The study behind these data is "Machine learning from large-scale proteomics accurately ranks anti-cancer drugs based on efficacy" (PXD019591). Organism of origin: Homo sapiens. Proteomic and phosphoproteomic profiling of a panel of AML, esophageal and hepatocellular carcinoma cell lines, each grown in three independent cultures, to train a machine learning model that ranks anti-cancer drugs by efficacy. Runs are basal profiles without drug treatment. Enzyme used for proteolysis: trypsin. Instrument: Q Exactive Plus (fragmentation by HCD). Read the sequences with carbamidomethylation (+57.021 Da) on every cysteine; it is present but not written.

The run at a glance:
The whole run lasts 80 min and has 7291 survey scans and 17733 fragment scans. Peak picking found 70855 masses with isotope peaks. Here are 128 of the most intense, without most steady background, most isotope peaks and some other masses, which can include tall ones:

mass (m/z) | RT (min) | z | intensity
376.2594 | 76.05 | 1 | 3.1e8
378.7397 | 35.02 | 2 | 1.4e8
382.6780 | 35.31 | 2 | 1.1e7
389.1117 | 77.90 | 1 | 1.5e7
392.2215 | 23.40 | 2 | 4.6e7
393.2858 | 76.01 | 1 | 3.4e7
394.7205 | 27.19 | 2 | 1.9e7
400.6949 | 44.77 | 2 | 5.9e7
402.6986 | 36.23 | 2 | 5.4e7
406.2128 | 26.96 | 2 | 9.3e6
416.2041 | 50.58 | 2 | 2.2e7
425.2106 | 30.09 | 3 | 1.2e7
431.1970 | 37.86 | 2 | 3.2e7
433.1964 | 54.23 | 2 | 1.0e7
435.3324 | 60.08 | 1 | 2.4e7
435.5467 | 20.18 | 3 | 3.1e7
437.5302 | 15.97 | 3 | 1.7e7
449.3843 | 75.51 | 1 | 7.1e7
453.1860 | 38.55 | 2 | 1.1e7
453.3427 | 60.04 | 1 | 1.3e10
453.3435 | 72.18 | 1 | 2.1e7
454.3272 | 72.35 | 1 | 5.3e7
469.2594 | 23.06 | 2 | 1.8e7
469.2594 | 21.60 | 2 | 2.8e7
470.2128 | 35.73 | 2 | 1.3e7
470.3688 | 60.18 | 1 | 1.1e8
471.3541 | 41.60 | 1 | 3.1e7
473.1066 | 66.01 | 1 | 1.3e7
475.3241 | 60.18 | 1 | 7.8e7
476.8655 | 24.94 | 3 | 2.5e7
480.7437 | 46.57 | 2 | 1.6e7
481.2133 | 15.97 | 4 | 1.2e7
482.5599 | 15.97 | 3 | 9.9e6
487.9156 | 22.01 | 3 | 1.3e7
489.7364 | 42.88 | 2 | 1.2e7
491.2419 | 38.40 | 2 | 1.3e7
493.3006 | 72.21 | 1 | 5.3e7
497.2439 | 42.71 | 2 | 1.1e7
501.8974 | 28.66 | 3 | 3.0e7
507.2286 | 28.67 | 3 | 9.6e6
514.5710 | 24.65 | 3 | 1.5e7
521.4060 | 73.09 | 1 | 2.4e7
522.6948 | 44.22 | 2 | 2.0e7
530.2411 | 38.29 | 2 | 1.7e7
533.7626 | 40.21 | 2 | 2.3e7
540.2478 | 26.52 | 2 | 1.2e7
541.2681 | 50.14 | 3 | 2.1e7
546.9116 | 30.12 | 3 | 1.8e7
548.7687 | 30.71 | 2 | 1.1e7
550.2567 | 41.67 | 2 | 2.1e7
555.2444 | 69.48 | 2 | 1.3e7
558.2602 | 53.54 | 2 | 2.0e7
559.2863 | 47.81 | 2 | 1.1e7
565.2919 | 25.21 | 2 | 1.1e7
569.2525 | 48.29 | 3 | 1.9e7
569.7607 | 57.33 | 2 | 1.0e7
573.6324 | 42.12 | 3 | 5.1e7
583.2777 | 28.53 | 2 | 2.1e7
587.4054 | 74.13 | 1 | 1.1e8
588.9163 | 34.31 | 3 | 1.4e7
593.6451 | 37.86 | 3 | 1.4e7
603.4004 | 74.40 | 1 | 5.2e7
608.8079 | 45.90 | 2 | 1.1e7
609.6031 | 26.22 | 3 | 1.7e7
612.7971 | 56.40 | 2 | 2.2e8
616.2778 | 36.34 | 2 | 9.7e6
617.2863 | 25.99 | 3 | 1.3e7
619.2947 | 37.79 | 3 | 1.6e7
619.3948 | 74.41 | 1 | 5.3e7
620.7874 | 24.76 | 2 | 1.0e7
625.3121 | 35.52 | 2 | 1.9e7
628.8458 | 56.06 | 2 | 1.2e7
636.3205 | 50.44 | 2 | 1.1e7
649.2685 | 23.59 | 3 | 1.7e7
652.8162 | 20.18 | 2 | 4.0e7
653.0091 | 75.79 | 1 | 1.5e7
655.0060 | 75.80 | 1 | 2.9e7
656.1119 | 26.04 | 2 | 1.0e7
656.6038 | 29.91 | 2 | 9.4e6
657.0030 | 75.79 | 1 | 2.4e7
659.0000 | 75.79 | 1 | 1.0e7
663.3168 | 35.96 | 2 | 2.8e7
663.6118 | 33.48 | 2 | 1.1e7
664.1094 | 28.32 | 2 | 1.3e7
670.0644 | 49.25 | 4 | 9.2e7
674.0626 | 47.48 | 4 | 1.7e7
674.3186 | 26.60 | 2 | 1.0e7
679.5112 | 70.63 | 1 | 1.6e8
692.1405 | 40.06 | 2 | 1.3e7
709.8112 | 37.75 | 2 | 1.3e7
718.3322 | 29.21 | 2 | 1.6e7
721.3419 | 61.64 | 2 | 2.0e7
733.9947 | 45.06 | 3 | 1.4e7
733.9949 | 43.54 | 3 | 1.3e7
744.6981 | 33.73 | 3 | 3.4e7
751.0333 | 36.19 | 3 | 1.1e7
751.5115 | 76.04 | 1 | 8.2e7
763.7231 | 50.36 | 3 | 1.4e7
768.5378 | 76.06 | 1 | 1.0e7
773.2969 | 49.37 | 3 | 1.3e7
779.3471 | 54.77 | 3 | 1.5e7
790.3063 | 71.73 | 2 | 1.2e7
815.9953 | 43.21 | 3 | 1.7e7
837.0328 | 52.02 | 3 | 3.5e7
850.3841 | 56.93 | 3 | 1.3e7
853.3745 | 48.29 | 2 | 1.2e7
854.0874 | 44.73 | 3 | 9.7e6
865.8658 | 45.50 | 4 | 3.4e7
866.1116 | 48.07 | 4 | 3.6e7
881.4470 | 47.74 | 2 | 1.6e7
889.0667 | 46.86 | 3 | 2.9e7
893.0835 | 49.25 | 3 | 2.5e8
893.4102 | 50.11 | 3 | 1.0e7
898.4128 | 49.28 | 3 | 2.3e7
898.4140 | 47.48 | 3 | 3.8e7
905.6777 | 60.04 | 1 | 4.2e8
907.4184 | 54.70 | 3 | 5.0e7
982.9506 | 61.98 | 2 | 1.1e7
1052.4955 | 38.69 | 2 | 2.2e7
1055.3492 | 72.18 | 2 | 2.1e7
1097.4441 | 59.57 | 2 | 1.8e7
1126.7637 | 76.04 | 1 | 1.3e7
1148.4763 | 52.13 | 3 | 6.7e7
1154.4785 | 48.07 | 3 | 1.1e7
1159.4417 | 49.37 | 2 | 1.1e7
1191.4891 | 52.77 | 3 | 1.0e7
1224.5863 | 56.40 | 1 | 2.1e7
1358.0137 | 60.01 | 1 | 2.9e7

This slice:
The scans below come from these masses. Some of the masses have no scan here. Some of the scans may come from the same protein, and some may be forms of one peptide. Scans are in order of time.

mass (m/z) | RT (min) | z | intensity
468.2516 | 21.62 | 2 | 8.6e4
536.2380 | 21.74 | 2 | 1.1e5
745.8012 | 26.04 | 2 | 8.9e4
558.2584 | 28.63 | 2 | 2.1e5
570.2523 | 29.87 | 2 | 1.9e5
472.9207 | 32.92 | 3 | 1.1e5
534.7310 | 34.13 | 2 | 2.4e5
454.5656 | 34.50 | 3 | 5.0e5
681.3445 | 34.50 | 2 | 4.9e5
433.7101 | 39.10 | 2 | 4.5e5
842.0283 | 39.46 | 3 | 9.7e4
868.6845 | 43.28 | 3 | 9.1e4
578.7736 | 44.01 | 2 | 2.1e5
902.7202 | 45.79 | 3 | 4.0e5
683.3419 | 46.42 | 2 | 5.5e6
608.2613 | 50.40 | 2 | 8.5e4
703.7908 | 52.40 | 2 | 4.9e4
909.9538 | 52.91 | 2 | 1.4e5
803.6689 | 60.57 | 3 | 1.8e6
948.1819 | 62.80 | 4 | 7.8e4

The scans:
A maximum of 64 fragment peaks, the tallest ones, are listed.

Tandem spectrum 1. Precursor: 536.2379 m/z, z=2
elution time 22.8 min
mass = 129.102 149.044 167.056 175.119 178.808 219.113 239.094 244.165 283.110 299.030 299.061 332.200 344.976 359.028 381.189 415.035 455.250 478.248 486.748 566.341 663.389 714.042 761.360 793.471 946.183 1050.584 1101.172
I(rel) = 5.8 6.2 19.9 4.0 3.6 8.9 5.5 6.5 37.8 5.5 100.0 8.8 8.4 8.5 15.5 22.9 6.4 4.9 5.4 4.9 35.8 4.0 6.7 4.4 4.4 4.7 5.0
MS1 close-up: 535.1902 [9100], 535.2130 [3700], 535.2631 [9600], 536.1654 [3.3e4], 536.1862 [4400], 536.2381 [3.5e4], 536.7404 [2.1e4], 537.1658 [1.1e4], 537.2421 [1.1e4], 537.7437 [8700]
Fragment matches: none
Best hit: none found

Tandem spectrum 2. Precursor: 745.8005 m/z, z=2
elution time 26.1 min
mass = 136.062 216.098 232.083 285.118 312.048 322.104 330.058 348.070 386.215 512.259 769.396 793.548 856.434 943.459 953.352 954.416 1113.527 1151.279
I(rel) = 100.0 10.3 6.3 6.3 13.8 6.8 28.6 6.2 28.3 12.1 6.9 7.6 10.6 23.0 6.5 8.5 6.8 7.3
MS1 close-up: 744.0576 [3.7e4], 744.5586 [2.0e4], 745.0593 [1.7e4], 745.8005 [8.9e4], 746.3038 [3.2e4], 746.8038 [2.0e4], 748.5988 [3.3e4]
Fragment matches:
386.215 y_3
954.416 y_9
216.098 b_2
512.259 y_5-H3PO4
769.396 y_8-H3PO4
856.434 y_9-H3PO4
943.459 y_10-H3PO4
285.118 b_3-H2O
322.104 internal-SM[Oxidation]S
Best hit: TNSM[Oxidation]SSSGLGS[Phospho]PNR (90%)

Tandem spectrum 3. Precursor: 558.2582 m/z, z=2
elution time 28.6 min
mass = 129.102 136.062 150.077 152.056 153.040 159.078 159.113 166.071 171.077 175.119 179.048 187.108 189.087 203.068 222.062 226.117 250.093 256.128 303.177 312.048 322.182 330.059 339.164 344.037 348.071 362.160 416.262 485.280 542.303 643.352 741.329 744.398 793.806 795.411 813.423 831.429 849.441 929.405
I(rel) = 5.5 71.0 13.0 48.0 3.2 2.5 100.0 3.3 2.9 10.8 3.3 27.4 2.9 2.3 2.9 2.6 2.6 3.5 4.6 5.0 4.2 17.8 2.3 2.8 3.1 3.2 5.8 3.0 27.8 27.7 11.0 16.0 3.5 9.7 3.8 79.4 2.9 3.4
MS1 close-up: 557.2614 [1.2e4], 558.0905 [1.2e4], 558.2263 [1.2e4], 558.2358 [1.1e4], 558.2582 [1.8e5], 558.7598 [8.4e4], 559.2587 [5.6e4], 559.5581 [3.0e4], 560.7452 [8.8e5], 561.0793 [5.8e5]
Fragment matches:
175.119 y_1
303.177 y_2
416.262 y_3
741.329 y_6
929.405 y_8
187.108 b_2
485.280 y_4-H3PO4
542.303 y_5-H3PO4
643.352 y_6-H3PO4
322.182 y_6-H3PO4²⁺
362.160 y_6-H2O²⁺
744.398 y_7-H3PO4
831.429 y_8-H3PO4
256.128 b_3-H2O
159.113 a_2
159.078 internal-TG
171.077 internal-ST-H2O
189.087 internal-ST
Best hit: SVSTTGS[Phospho]LQR (95%)

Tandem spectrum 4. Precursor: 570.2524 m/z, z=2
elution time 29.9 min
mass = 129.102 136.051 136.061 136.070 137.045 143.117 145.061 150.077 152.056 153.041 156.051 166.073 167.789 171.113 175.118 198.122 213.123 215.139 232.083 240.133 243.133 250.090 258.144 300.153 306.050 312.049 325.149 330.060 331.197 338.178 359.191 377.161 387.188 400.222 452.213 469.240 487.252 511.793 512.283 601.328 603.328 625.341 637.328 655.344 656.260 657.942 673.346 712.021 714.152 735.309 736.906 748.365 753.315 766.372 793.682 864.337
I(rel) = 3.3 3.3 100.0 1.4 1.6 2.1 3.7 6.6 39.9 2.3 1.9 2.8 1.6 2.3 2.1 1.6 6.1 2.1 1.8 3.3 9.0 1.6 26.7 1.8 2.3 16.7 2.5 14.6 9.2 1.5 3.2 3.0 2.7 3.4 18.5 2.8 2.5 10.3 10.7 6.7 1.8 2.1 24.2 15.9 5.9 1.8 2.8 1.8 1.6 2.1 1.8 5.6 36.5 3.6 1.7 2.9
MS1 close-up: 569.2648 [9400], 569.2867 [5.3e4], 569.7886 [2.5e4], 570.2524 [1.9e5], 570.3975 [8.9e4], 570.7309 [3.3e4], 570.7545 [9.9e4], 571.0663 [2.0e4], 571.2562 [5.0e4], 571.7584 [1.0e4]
Fragment matches:
331.197 y_3
656.260 y_6
753.315 y_7
377.161 y_7²⁺
145.061 b_2
258.144 b_3
387.188 b_4
129.102 y_1-H2O
400.222 y_4-H3PO4
487.252 y_5-H3PO4
655.344 y_7-H3PO4
735.309 y_7-H2O
864.337 y_8-H2O
240.133 b_3-H2O
359.191 a_4
300.153 internal-GLE
Best hit: SGLEPASS[Phospho]PSK (85%); SGLEPAS[Phospho]SPSK (10%)

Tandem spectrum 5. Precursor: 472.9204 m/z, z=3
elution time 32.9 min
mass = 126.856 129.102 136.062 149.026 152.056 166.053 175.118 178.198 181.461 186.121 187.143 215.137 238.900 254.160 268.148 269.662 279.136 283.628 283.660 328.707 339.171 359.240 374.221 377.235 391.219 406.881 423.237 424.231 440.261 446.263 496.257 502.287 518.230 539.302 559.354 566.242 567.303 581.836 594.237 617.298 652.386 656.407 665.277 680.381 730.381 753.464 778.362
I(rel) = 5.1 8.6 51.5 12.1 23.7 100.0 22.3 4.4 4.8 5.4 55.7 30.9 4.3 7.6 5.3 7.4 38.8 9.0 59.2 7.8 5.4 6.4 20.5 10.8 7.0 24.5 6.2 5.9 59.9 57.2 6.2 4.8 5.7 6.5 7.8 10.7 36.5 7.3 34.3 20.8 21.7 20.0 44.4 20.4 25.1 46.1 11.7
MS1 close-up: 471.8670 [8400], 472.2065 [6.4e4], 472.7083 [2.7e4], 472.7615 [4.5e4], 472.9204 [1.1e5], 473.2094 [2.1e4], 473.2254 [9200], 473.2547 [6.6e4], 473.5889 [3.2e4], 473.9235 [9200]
Fragment matches:
175.118 y_1
359.240 y_3
559.354 y_5
656.407 y_6
328.707 y_6²⁺
753.464 y_7
377.235 y_7²⁺
254.160 b_2
581.836 y_11-H3PO4²⁺
283.660 b_5-H3PO4²⁺
424.231 b_8-H3PO4²⁺
440.261 precursor-H3PO4³⁺
Best hit: RPSRS[Phospho]PPSLALR (90%); RPS[Phospho]RSPPSLALR (5%)

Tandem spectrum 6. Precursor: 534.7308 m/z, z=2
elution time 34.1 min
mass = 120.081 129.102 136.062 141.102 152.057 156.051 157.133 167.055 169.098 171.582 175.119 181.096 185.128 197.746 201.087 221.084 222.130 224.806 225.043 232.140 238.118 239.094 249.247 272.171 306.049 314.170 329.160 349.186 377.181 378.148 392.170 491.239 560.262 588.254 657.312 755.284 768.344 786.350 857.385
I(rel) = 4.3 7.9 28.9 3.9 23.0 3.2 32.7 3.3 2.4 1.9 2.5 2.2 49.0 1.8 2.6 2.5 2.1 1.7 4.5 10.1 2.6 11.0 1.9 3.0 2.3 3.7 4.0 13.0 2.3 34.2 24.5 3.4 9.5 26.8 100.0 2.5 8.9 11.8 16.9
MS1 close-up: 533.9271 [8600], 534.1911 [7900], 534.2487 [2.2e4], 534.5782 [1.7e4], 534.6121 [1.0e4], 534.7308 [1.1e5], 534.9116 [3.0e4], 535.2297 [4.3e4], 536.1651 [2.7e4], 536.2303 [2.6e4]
Fragment matches:
175.119 y_1
232.140 y_2
392.170 y_3
491.239 y_4
755.284 y_6
378.148 y_6²⁺
185.128 b_2
314.170 b_3
560.262 y_5-H3PO4
657.312 y_6-H3PO4
329.160 y_6-H3PO4²⁺
786.350 y_7-H3PO4
857.385 y_8-H3PO4
157.133 a_2
201.087 internal-AE
Best hit: IAEPS[Phospho]VCGR (99%)

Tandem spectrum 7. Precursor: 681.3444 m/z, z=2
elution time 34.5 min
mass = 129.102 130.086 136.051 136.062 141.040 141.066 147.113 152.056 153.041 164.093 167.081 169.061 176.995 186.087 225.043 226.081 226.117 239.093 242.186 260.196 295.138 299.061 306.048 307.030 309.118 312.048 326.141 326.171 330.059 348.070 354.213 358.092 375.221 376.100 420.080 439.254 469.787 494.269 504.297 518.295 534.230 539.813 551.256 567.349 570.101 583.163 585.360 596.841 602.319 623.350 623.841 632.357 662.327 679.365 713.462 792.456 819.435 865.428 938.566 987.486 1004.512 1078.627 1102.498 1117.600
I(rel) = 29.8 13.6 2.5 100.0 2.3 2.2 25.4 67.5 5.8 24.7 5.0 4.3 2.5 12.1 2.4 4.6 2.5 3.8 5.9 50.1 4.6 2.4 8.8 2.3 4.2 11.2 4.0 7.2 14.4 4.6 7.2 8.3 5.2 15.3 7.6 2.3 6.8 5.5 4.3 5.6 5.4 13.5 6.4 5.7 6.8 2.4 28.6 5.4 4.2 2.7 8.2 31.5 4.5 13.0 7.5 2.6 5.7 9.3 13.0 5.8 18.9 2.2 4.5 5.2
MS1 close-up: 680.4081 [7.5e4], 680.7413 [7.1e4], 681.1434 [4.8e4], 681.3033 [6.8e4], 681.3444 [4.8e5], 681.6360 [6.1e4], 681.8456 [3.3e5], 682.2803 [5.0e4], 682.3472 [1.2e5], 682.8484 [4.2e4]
Fragment matches:
147.113 y_1
260.196 y_2
375.221 y_3
585.360 y_5
938.566 y_8
469.787 y_8²⁺
186.087 b_2
1102.498 b_10
129.102 y_1-H2O
130.086 y_1-NH3
242.186 y_2-H2O
567.349 y_5-H2O
504.297 y_9-H3PO4²⁺
1078.627 y_10-H3PO4
539.813 y_10-H3PO4²⁺
596.841 y_11-H3PO4²⁺
169.061 b_2-NH3
551.256 b_6-H3PO4
1004.512 b_10-H3PO4
1117.600 b_11-H3PO4
632.357 precursor-H3PO4²⁺
326.171 internal-PLD
354.213 internal-PQK
439.254 internal-PLDL
Best hit: ANAS[Phospho]PQKPLDLK (99%)

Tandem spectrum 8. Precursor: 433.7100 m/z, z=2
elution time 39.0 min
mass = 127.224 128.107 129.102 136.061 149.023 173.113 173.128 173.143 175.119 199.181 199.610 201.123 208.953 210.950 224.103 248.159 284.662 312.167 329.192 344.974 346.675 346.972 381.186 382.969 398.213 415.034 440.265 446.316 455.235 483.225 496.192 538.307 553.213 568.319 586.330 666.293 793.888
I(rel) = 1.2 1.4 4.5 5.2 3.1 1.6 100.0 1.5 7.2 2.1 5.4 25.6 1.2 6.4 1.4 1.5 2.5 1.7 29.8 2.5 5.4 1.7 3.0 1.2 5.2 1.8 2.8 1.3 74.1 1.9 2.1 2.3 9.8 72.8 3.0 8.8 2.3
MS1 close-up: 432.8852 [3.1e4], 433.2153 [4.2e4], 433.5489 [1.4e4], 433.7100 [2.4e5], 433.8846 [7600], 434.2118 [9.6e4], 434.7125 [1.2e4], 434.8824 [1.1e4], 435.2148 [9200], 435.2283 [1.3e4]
Fragment matches:
175.119 y_1
329.192 y_3
496.192 y_4
553.213 y_5
666.293 y_6
201.123 b_2
312.167 y_3-NH3
398.213 y_4-H3PO4
199.610 y_4-H3PO4²⁺
455.235 y_5-H3PO4
568.319 y_6-H3PO4
284.662 y_6-H3PO4²⁺
381.186 y_7-H2O²⁺
173.128 a_2
Best hit: SLIGS[Phospho]PGR (99%)

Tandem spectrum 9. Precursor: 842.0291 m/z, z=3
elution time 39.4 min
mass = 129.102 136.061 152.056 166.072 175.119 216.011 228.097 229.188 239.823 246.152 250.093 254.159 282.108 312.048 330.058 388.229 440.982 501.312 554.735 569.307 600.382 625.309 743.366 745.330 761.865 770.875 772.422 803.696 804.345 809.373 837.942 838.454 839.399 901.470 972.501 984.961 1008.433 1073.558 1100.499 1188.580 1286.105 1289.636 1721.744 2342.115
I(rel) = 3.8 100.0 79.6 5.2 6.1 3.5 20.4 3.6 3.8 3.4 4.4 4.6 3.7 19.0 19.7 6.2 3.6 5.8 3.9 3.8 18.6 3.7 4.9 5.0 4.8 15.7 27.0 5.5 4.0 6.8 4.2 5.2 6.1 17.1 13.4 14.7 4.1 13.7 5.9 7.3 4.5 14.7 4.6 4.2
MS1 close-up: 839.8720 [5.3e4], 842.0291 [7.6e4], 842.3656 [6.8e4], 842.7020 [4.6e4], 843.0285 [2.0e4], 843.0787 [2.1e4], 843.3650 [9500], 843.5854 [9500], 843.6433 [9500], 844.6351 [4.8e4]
Fragment matches:
175.119 y_1
246.152 y_2
388.229 y_4
501.312 y_5
600.382 y_6
772.422 y_8
901.470 y_9
972.501 y_10
1073.558 y_11
1188.580 y_12
1289.636 y_13
770.875 y_15²⁺
839.399 y_16²⁺
984.961 y_19²⁺
761.865 y_15-H2O²⁺
228.097 b_3-H3PO4
809.373 precursor-H3PO4³⁺
Best hit: SAS[Phospho]TESGFHNHTDTAEGDVIAAAR (50%); S[Phospho]ASTESGFHNHTDTAEGDVIAAAR (45%); SAST[Phospho]ESGFHNHTDTAEGDVIAAAR (5%)

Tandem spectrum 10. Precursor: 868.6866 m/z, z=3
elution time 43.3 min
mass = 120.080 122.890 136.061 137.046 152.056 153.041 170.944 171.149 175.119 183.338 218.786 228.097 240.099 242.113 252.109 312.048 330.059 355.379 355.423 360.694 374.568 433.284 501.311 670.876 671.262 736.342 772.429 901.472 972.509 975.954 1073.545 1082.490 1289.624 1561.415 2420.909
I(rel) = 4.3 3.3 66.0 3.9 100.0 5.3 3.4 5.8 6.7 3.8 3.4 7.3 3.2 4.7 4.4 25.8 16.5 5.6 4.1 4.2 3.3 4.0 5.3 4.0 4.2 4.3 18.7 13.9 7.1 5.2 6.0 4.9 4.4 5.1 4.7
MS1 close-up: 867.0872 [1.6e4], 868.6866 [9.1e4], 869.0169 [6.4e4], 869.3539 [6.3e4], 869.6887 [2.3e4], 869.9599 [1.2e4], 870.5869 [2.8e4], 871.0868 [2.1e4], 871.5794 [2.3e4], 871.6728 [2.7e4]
Fragment matches:
175.119 y_1
501.311 y_5
772.429 y_8
901.472 y_9
972.509 y_10
1289.624 y_13
975.954 y_19-H3PO4²⁺
228.097 b_3-H3PO4
120.080 F immonium
Best hit: S[Phospho]ASTES[Phospho]GFHNHTDTAEGDVIAAAR (45%); SAS[Phospho]TES[Phospho]GFHNHTDTAEGDVIAAAR (30%); SAST[Phospho]ES[Phospho]GFHNHTDTAEGDVIAAAR (5%)

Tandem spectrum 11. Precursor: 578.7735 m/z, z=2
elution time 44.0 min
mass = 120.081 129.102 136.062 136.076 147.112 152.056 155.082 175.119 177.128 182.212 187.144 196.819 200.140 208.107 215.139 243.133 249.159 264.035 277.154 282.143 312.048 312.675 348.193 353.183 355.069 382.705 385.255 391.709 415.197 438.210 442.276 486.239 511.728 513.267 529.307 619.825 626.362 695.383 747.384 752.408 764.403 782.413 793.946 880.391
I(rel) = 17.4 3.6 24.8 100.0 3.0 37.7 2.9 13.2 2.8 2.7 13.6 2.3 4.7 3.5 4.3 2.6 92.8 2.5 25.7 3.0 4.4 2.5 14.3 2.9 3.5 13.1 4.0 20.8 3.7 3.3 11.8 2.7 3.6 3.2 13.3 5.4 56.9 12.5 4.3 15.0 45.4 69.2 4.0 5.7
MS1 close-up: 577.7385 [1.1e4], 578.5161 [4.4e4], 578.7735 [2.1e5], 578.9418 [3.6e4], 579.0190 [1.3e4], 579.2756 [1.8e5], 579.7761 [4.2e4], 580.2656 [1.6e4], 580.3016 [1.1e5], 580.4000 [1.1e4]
Fragment matches:
175.119 y_1
385.255 y_3
442.276 y_4
529.307 y_5
626.362 y_6
880.391 y_8
277.154 b_2
695.383 y_7-H3PO4
348.193 y_7-H3PO4²⁺
782.413 y_8-H3PO4
391.709 y_8-H3PO4²⁺
249.159 a_2
155.082 internal-GP
136.076 Y immonium
Best hit: YLSS[Phospho]PSGPLR (99%)

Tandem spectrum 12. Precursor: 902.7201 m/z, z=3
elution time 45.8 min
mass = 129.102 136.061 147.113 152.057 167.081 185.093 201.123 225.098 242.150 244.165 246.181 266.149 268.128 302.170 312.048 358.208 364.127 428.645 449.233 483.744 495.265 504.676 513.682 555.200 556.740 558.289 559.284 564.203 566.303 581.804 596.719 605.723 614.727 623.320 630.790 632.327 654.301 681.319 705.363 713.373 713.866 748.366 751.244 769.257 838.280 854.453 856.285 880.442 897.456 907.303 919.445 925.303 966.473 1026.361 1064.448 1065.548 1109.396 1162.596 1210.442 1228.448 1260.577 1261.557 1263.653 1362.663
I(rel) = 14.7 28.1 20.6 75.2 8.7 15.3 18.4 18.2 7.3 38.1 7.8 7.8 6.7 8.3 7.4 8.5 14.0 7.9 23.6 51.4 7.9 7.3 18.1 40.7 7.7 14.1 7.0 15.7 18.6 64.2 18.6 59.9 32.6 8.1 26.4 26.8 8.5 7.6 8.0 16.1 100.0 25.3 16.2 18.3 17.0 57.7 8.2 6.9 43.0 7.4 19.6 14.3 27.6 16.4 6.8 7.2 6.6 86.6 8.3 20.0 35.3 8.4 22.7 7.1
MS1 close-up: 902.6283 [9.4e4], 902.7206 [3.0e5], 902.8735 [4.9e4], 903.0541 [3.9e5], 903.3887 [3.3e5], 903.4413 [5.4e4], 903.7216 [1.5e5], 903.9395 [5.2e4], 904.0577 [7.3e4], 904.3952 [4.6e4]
Fragment matches:
147.113 y_1
244.165 y_2
358.208 y_3
495.265 y_4
566.303 y_5
713.373 y_6
897.456 y_8
449.233 y_8²⁺
1064.448 y_9
1260.577 y_11
630.790 y_11²⁺
681.319 y_12²⁺
225.098 b_2
769.257 b_6
856.285 b_7
428.645 b_7²⁺
129.102 y_1-H2O
966.473 y_9-H3PO4
483.744 y_9-H3PO4²⁺
1065.548 y_10-H3PO4
1162.596 y_11-H3PO4
581.804 y_11-H3PO4²⁺
1263.653 y_12-H3PO4
632.327 y_12-H3PO4²⁺
751.244 b_6-H2O
838.280 b_7-H2O
925.303 b_8-H2O
1026.361 b_9-H2O
513.682 b_9-H2O²⁺
564.203 b_10-H2O²⁺
1228.448 b_11-H2O
614.727 b_11-H2O²⁺
167.081 internal-PS-H2O
185.093 internal-PS
201.123 internal-TV
302.170 internal-TTV
364.127 internal-PVS[Phospho]
654.301 internal-PSFAHN
Best hit: HSS[Phospho]ETFSSTTTVTPVS[Phospho]PSFAHNPK (80%); HSSET[Phospho]FSSTTTVTPVS[Phospho]PSFAHNPK (15%)

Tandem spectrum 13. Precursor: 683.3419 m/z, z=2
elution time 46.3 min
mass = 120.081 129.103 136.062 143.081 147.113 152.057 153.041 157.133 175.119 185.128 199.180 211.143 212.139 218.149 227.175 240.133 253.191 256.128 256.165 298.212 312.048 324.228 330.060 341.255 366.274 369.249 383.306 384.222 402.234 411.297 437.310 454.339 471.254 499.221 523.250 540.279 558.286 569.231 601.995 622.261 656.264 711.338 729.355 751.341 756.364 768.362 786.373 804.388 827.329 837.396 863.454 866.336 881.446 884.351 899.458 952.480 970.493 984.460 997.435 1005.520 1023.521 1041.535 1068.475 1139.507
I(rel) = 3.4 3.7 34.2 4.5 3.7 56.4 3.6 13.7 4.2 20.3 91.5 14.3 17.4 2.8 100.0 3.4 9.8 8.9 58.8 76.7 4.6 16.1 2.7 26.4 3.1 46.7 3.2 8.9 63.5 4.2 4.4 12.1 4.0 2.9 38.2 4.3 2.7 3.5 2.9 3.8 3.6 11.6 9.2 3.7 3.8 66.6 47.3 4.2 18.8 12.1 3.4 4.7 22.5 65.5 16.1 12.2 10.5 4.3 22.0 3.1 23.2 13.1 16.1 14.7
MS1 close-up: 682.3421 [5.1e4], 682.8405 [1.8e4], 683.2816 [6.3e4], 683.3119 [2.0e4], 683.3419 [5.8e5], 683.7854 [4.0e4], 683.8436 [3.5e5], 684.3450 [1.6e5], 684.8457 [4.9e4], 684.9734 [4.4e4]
Fragment matches:
147.113 y_1
218.149 y_2
402.234 y_4
569.231 y_5
656.264 y_6
827.329 y_8
884.351 y_9
997.435 y_10
499.221 y_10²⁺
1068.475 y_11
1139.507 y_12
227.175 b_2
298.212 b_3
369.249 b_4
129.103 y_1-H2O
384.222 y_4-H2O
471.254 y_5-H3PO4
558.286 y_6-H3PO4
729.355 y_8-H3PO4
786.373 y_9-H3PO4
866.336 y_9-H2O
899.458 y_10-H3PO4
970.493 y_11-H3PO4
1041.535 y_12-H3PO4
199.180 a_2
341.255 a_4
143.081 internal-AA
157.133 internal-LA-CO
185.128 internal-LA
256.128 internal-PSA
256.165 internal-LAA
Best hit: LLAALGGNSS[Phospho]PSAK (98%)

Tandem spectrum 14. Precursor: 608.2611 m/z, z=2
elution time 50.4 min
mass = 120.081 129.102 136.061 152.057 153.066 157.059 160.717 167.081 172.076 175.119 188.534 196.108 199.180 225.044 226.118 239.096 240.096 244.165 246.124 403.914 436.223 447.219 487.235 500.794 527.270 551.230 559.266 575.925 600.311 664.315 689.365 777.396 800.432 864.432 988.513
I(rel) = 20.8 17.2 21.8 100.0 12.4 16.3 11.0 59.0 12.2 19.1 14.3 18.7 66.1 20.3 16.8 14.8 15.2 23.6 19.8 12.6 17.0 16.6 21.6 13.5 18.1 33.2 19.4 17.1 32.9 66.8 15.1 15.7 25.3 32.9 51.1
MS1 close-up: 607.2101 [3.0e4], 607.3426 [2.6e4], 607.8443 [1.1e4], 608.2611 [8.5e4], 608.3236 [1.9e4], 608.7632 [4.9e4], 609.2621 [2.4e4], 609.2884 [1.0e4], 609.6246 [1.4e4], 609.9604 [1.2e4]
Fragment matches:
244.165 y_2
551.230 y_4
664.315 y_5
777.396 y_6
864.432 y_7
129.102 y_1-H2O
487.235 y_4-CH4SO
800.432 y_7-CH4SO
157.059 b_2-H3PO4
559.266 precursor-H3PO4²⁺
Best hit: SS[Phospho]PSIICM[Oxidation]PK (70%); S[Phospho]SPSIICM[Oxidation]PK (30%)

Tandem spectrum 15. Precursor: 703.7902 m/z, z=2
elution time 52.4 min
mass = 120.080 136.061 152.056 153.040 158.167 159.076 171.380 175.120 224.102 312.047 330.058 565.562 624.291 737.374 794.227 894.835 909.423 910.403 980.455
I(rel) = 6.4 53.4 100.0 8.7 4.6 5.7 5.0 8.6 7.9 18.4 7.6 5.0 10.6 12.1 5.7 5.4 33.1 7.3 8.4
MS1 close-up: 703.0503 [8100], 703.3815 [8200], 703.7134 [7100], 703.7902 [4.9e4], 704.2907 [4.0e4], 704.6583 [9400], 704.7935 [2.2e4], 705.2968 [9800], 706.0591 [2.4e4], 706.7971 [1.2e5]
Fragment matches:
175.120 y_1
624.291 y_5
737.374 y_6
909.423 y_8
980.455 y_9
159.076 b_2
120.080 F immonium
Best hit: SAS[Phospho]TAGDIACAFR (55%); SAST[Phospho]AGDIACAFR (35%); S[Phospho]ASTAGDIACAFR (10%)

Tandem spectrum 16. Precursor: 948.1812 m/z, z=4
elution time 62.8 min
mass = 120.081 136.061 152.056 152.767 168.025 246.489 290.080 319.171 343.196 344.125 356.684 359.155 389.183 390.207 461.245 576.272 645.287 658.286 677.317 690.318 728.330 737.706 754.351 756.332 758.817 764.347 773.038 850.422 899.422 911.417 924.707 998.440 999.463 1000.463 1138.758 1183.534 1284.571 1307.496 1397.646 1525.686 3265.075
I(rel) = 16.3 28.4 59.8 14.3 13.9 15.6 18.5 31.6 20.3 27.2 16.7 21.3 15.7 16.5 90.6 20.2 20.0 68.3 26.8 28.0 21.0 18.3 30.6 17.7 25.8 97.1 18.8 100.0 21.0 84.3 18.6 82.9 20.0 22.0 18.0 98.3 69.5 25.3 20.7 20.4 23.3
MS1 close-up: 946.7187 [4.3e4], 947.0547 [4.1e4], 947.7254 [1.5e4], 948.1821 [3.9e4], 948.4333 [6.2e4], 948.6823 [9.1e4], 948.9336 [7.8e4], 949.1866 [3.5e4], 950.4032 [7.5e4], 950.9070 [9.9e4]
Fragment matches:
319.171 y_3
390.207 y_4
461.245 y_5
576.272 y_6
677.317 y_7
764.347 y_8
911.417 y_9
998.440 y_10
1183.534 y_12
1284.571 y_13
1397.646 y_14
690.318 y_14-H2O²⁺
754.351 y_15-H2O²⁺
359.155 b_4-H3PO4
343.196 internal-QLT
344.125 internal-PMD
658.286 internal-PMDSNL
120.081 F immonium
Best hit: STST[Phospho]PNVHMVSTTAPMDSNLIQLTGQSFSTDAAGSR (30%); S[Phospho]TSTPNVHMVSTTAPMDSNLIQLTGQSFSTDAAGSR (20%); STS[Phospho]TPNVHMVSTTAPMDSNLIQLTGQSFSTDAAGSR (15%); STSTPNVHMVS[Phospho]TTAPMDSNLIQLTGQSFSTDAAGSR (10%)

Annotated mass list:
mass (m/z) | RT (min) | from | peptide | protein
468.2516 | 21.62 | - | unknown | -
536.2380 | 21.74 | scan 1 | unknown | -
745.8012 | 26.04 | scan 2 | TNSM[Oxidation]SSSGLGS[Phospho]PNR | CNOT2
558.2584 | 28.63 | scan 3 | SVSTTGS[Phospho]LQR | CLASP1
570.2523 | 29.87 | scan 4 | SGLEPASS[Phospho]PSK (site uncertain) | NCOR2
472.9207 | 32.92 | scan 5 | RPSRS[Phospho]PPSLALR (site uncertain) | ARHGEF11
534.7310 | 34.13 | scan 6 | IAEPS[Phospho]VCGR | MCM4
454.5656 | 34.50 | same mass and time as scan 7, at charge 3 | ANAS[Phospho]PQKPLDLK | NCOR2
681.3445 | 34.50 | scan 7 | ANAS[Phospho]PQKPLDLK | NCOR2
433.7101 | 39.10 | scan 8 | SLIGS[Phospho]PGR | NCOR2
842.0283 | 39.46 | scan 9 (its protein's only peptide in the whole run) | SAS[Phospho]TESGFHNHTDTAEGDVIAAAR (site uncertain) | APBA1 (rests on one peptide)
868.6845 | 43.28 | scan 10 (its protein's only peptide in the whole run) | S[Phospho]ASTES[Phospho]GFHNHTDTAEGDVIAAAR (only a guess) | APBA1, if the peptide is right (rests on one peptide)
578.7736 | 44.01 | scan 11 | YLSS[Phospho]PSGPLR | AKNA
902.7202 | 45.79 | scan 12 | HSS[Phospho]ETFSSTTTVTPVS[Phospho]PSFAHNPK (site uncertain) | IRS2
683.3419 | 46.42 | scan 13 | LLAALGGNSS[Phospho]PSAK | RPLP2
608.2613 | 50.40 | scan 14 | SS[Phospho]PSIICM[Oxidation]PK (site uncertain) | CNOT2
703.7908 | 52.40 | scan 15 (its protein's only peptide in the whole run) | SAS[Phospho]TAGDIACAFR (site uncertain) | SRGAP2 (rests on one peptide)
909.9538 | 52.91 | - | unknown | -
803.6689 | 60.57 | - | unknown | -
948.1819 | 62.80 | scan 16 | STST[Phospho]PNVHMVSTTAPMDSNLIQLTGQSFSTDAAGSR (only a guess) | ARAF, if the peptide is right

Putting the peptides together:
- Scans 2 and 14: 2 peptides of CCR4-NOT transcription complex subunit 2 (CNOT2, Q9NZN8). These scans cover residues 155-178 of its 540 residues.
- Scans 4, 7 and 8: 3 peptides of Nuclear receptor corepressor 2 (NCOR2, Q9Y618). These scans cover residues 953-964, 1475-1482 and 1964-1974 of its 2514 residues.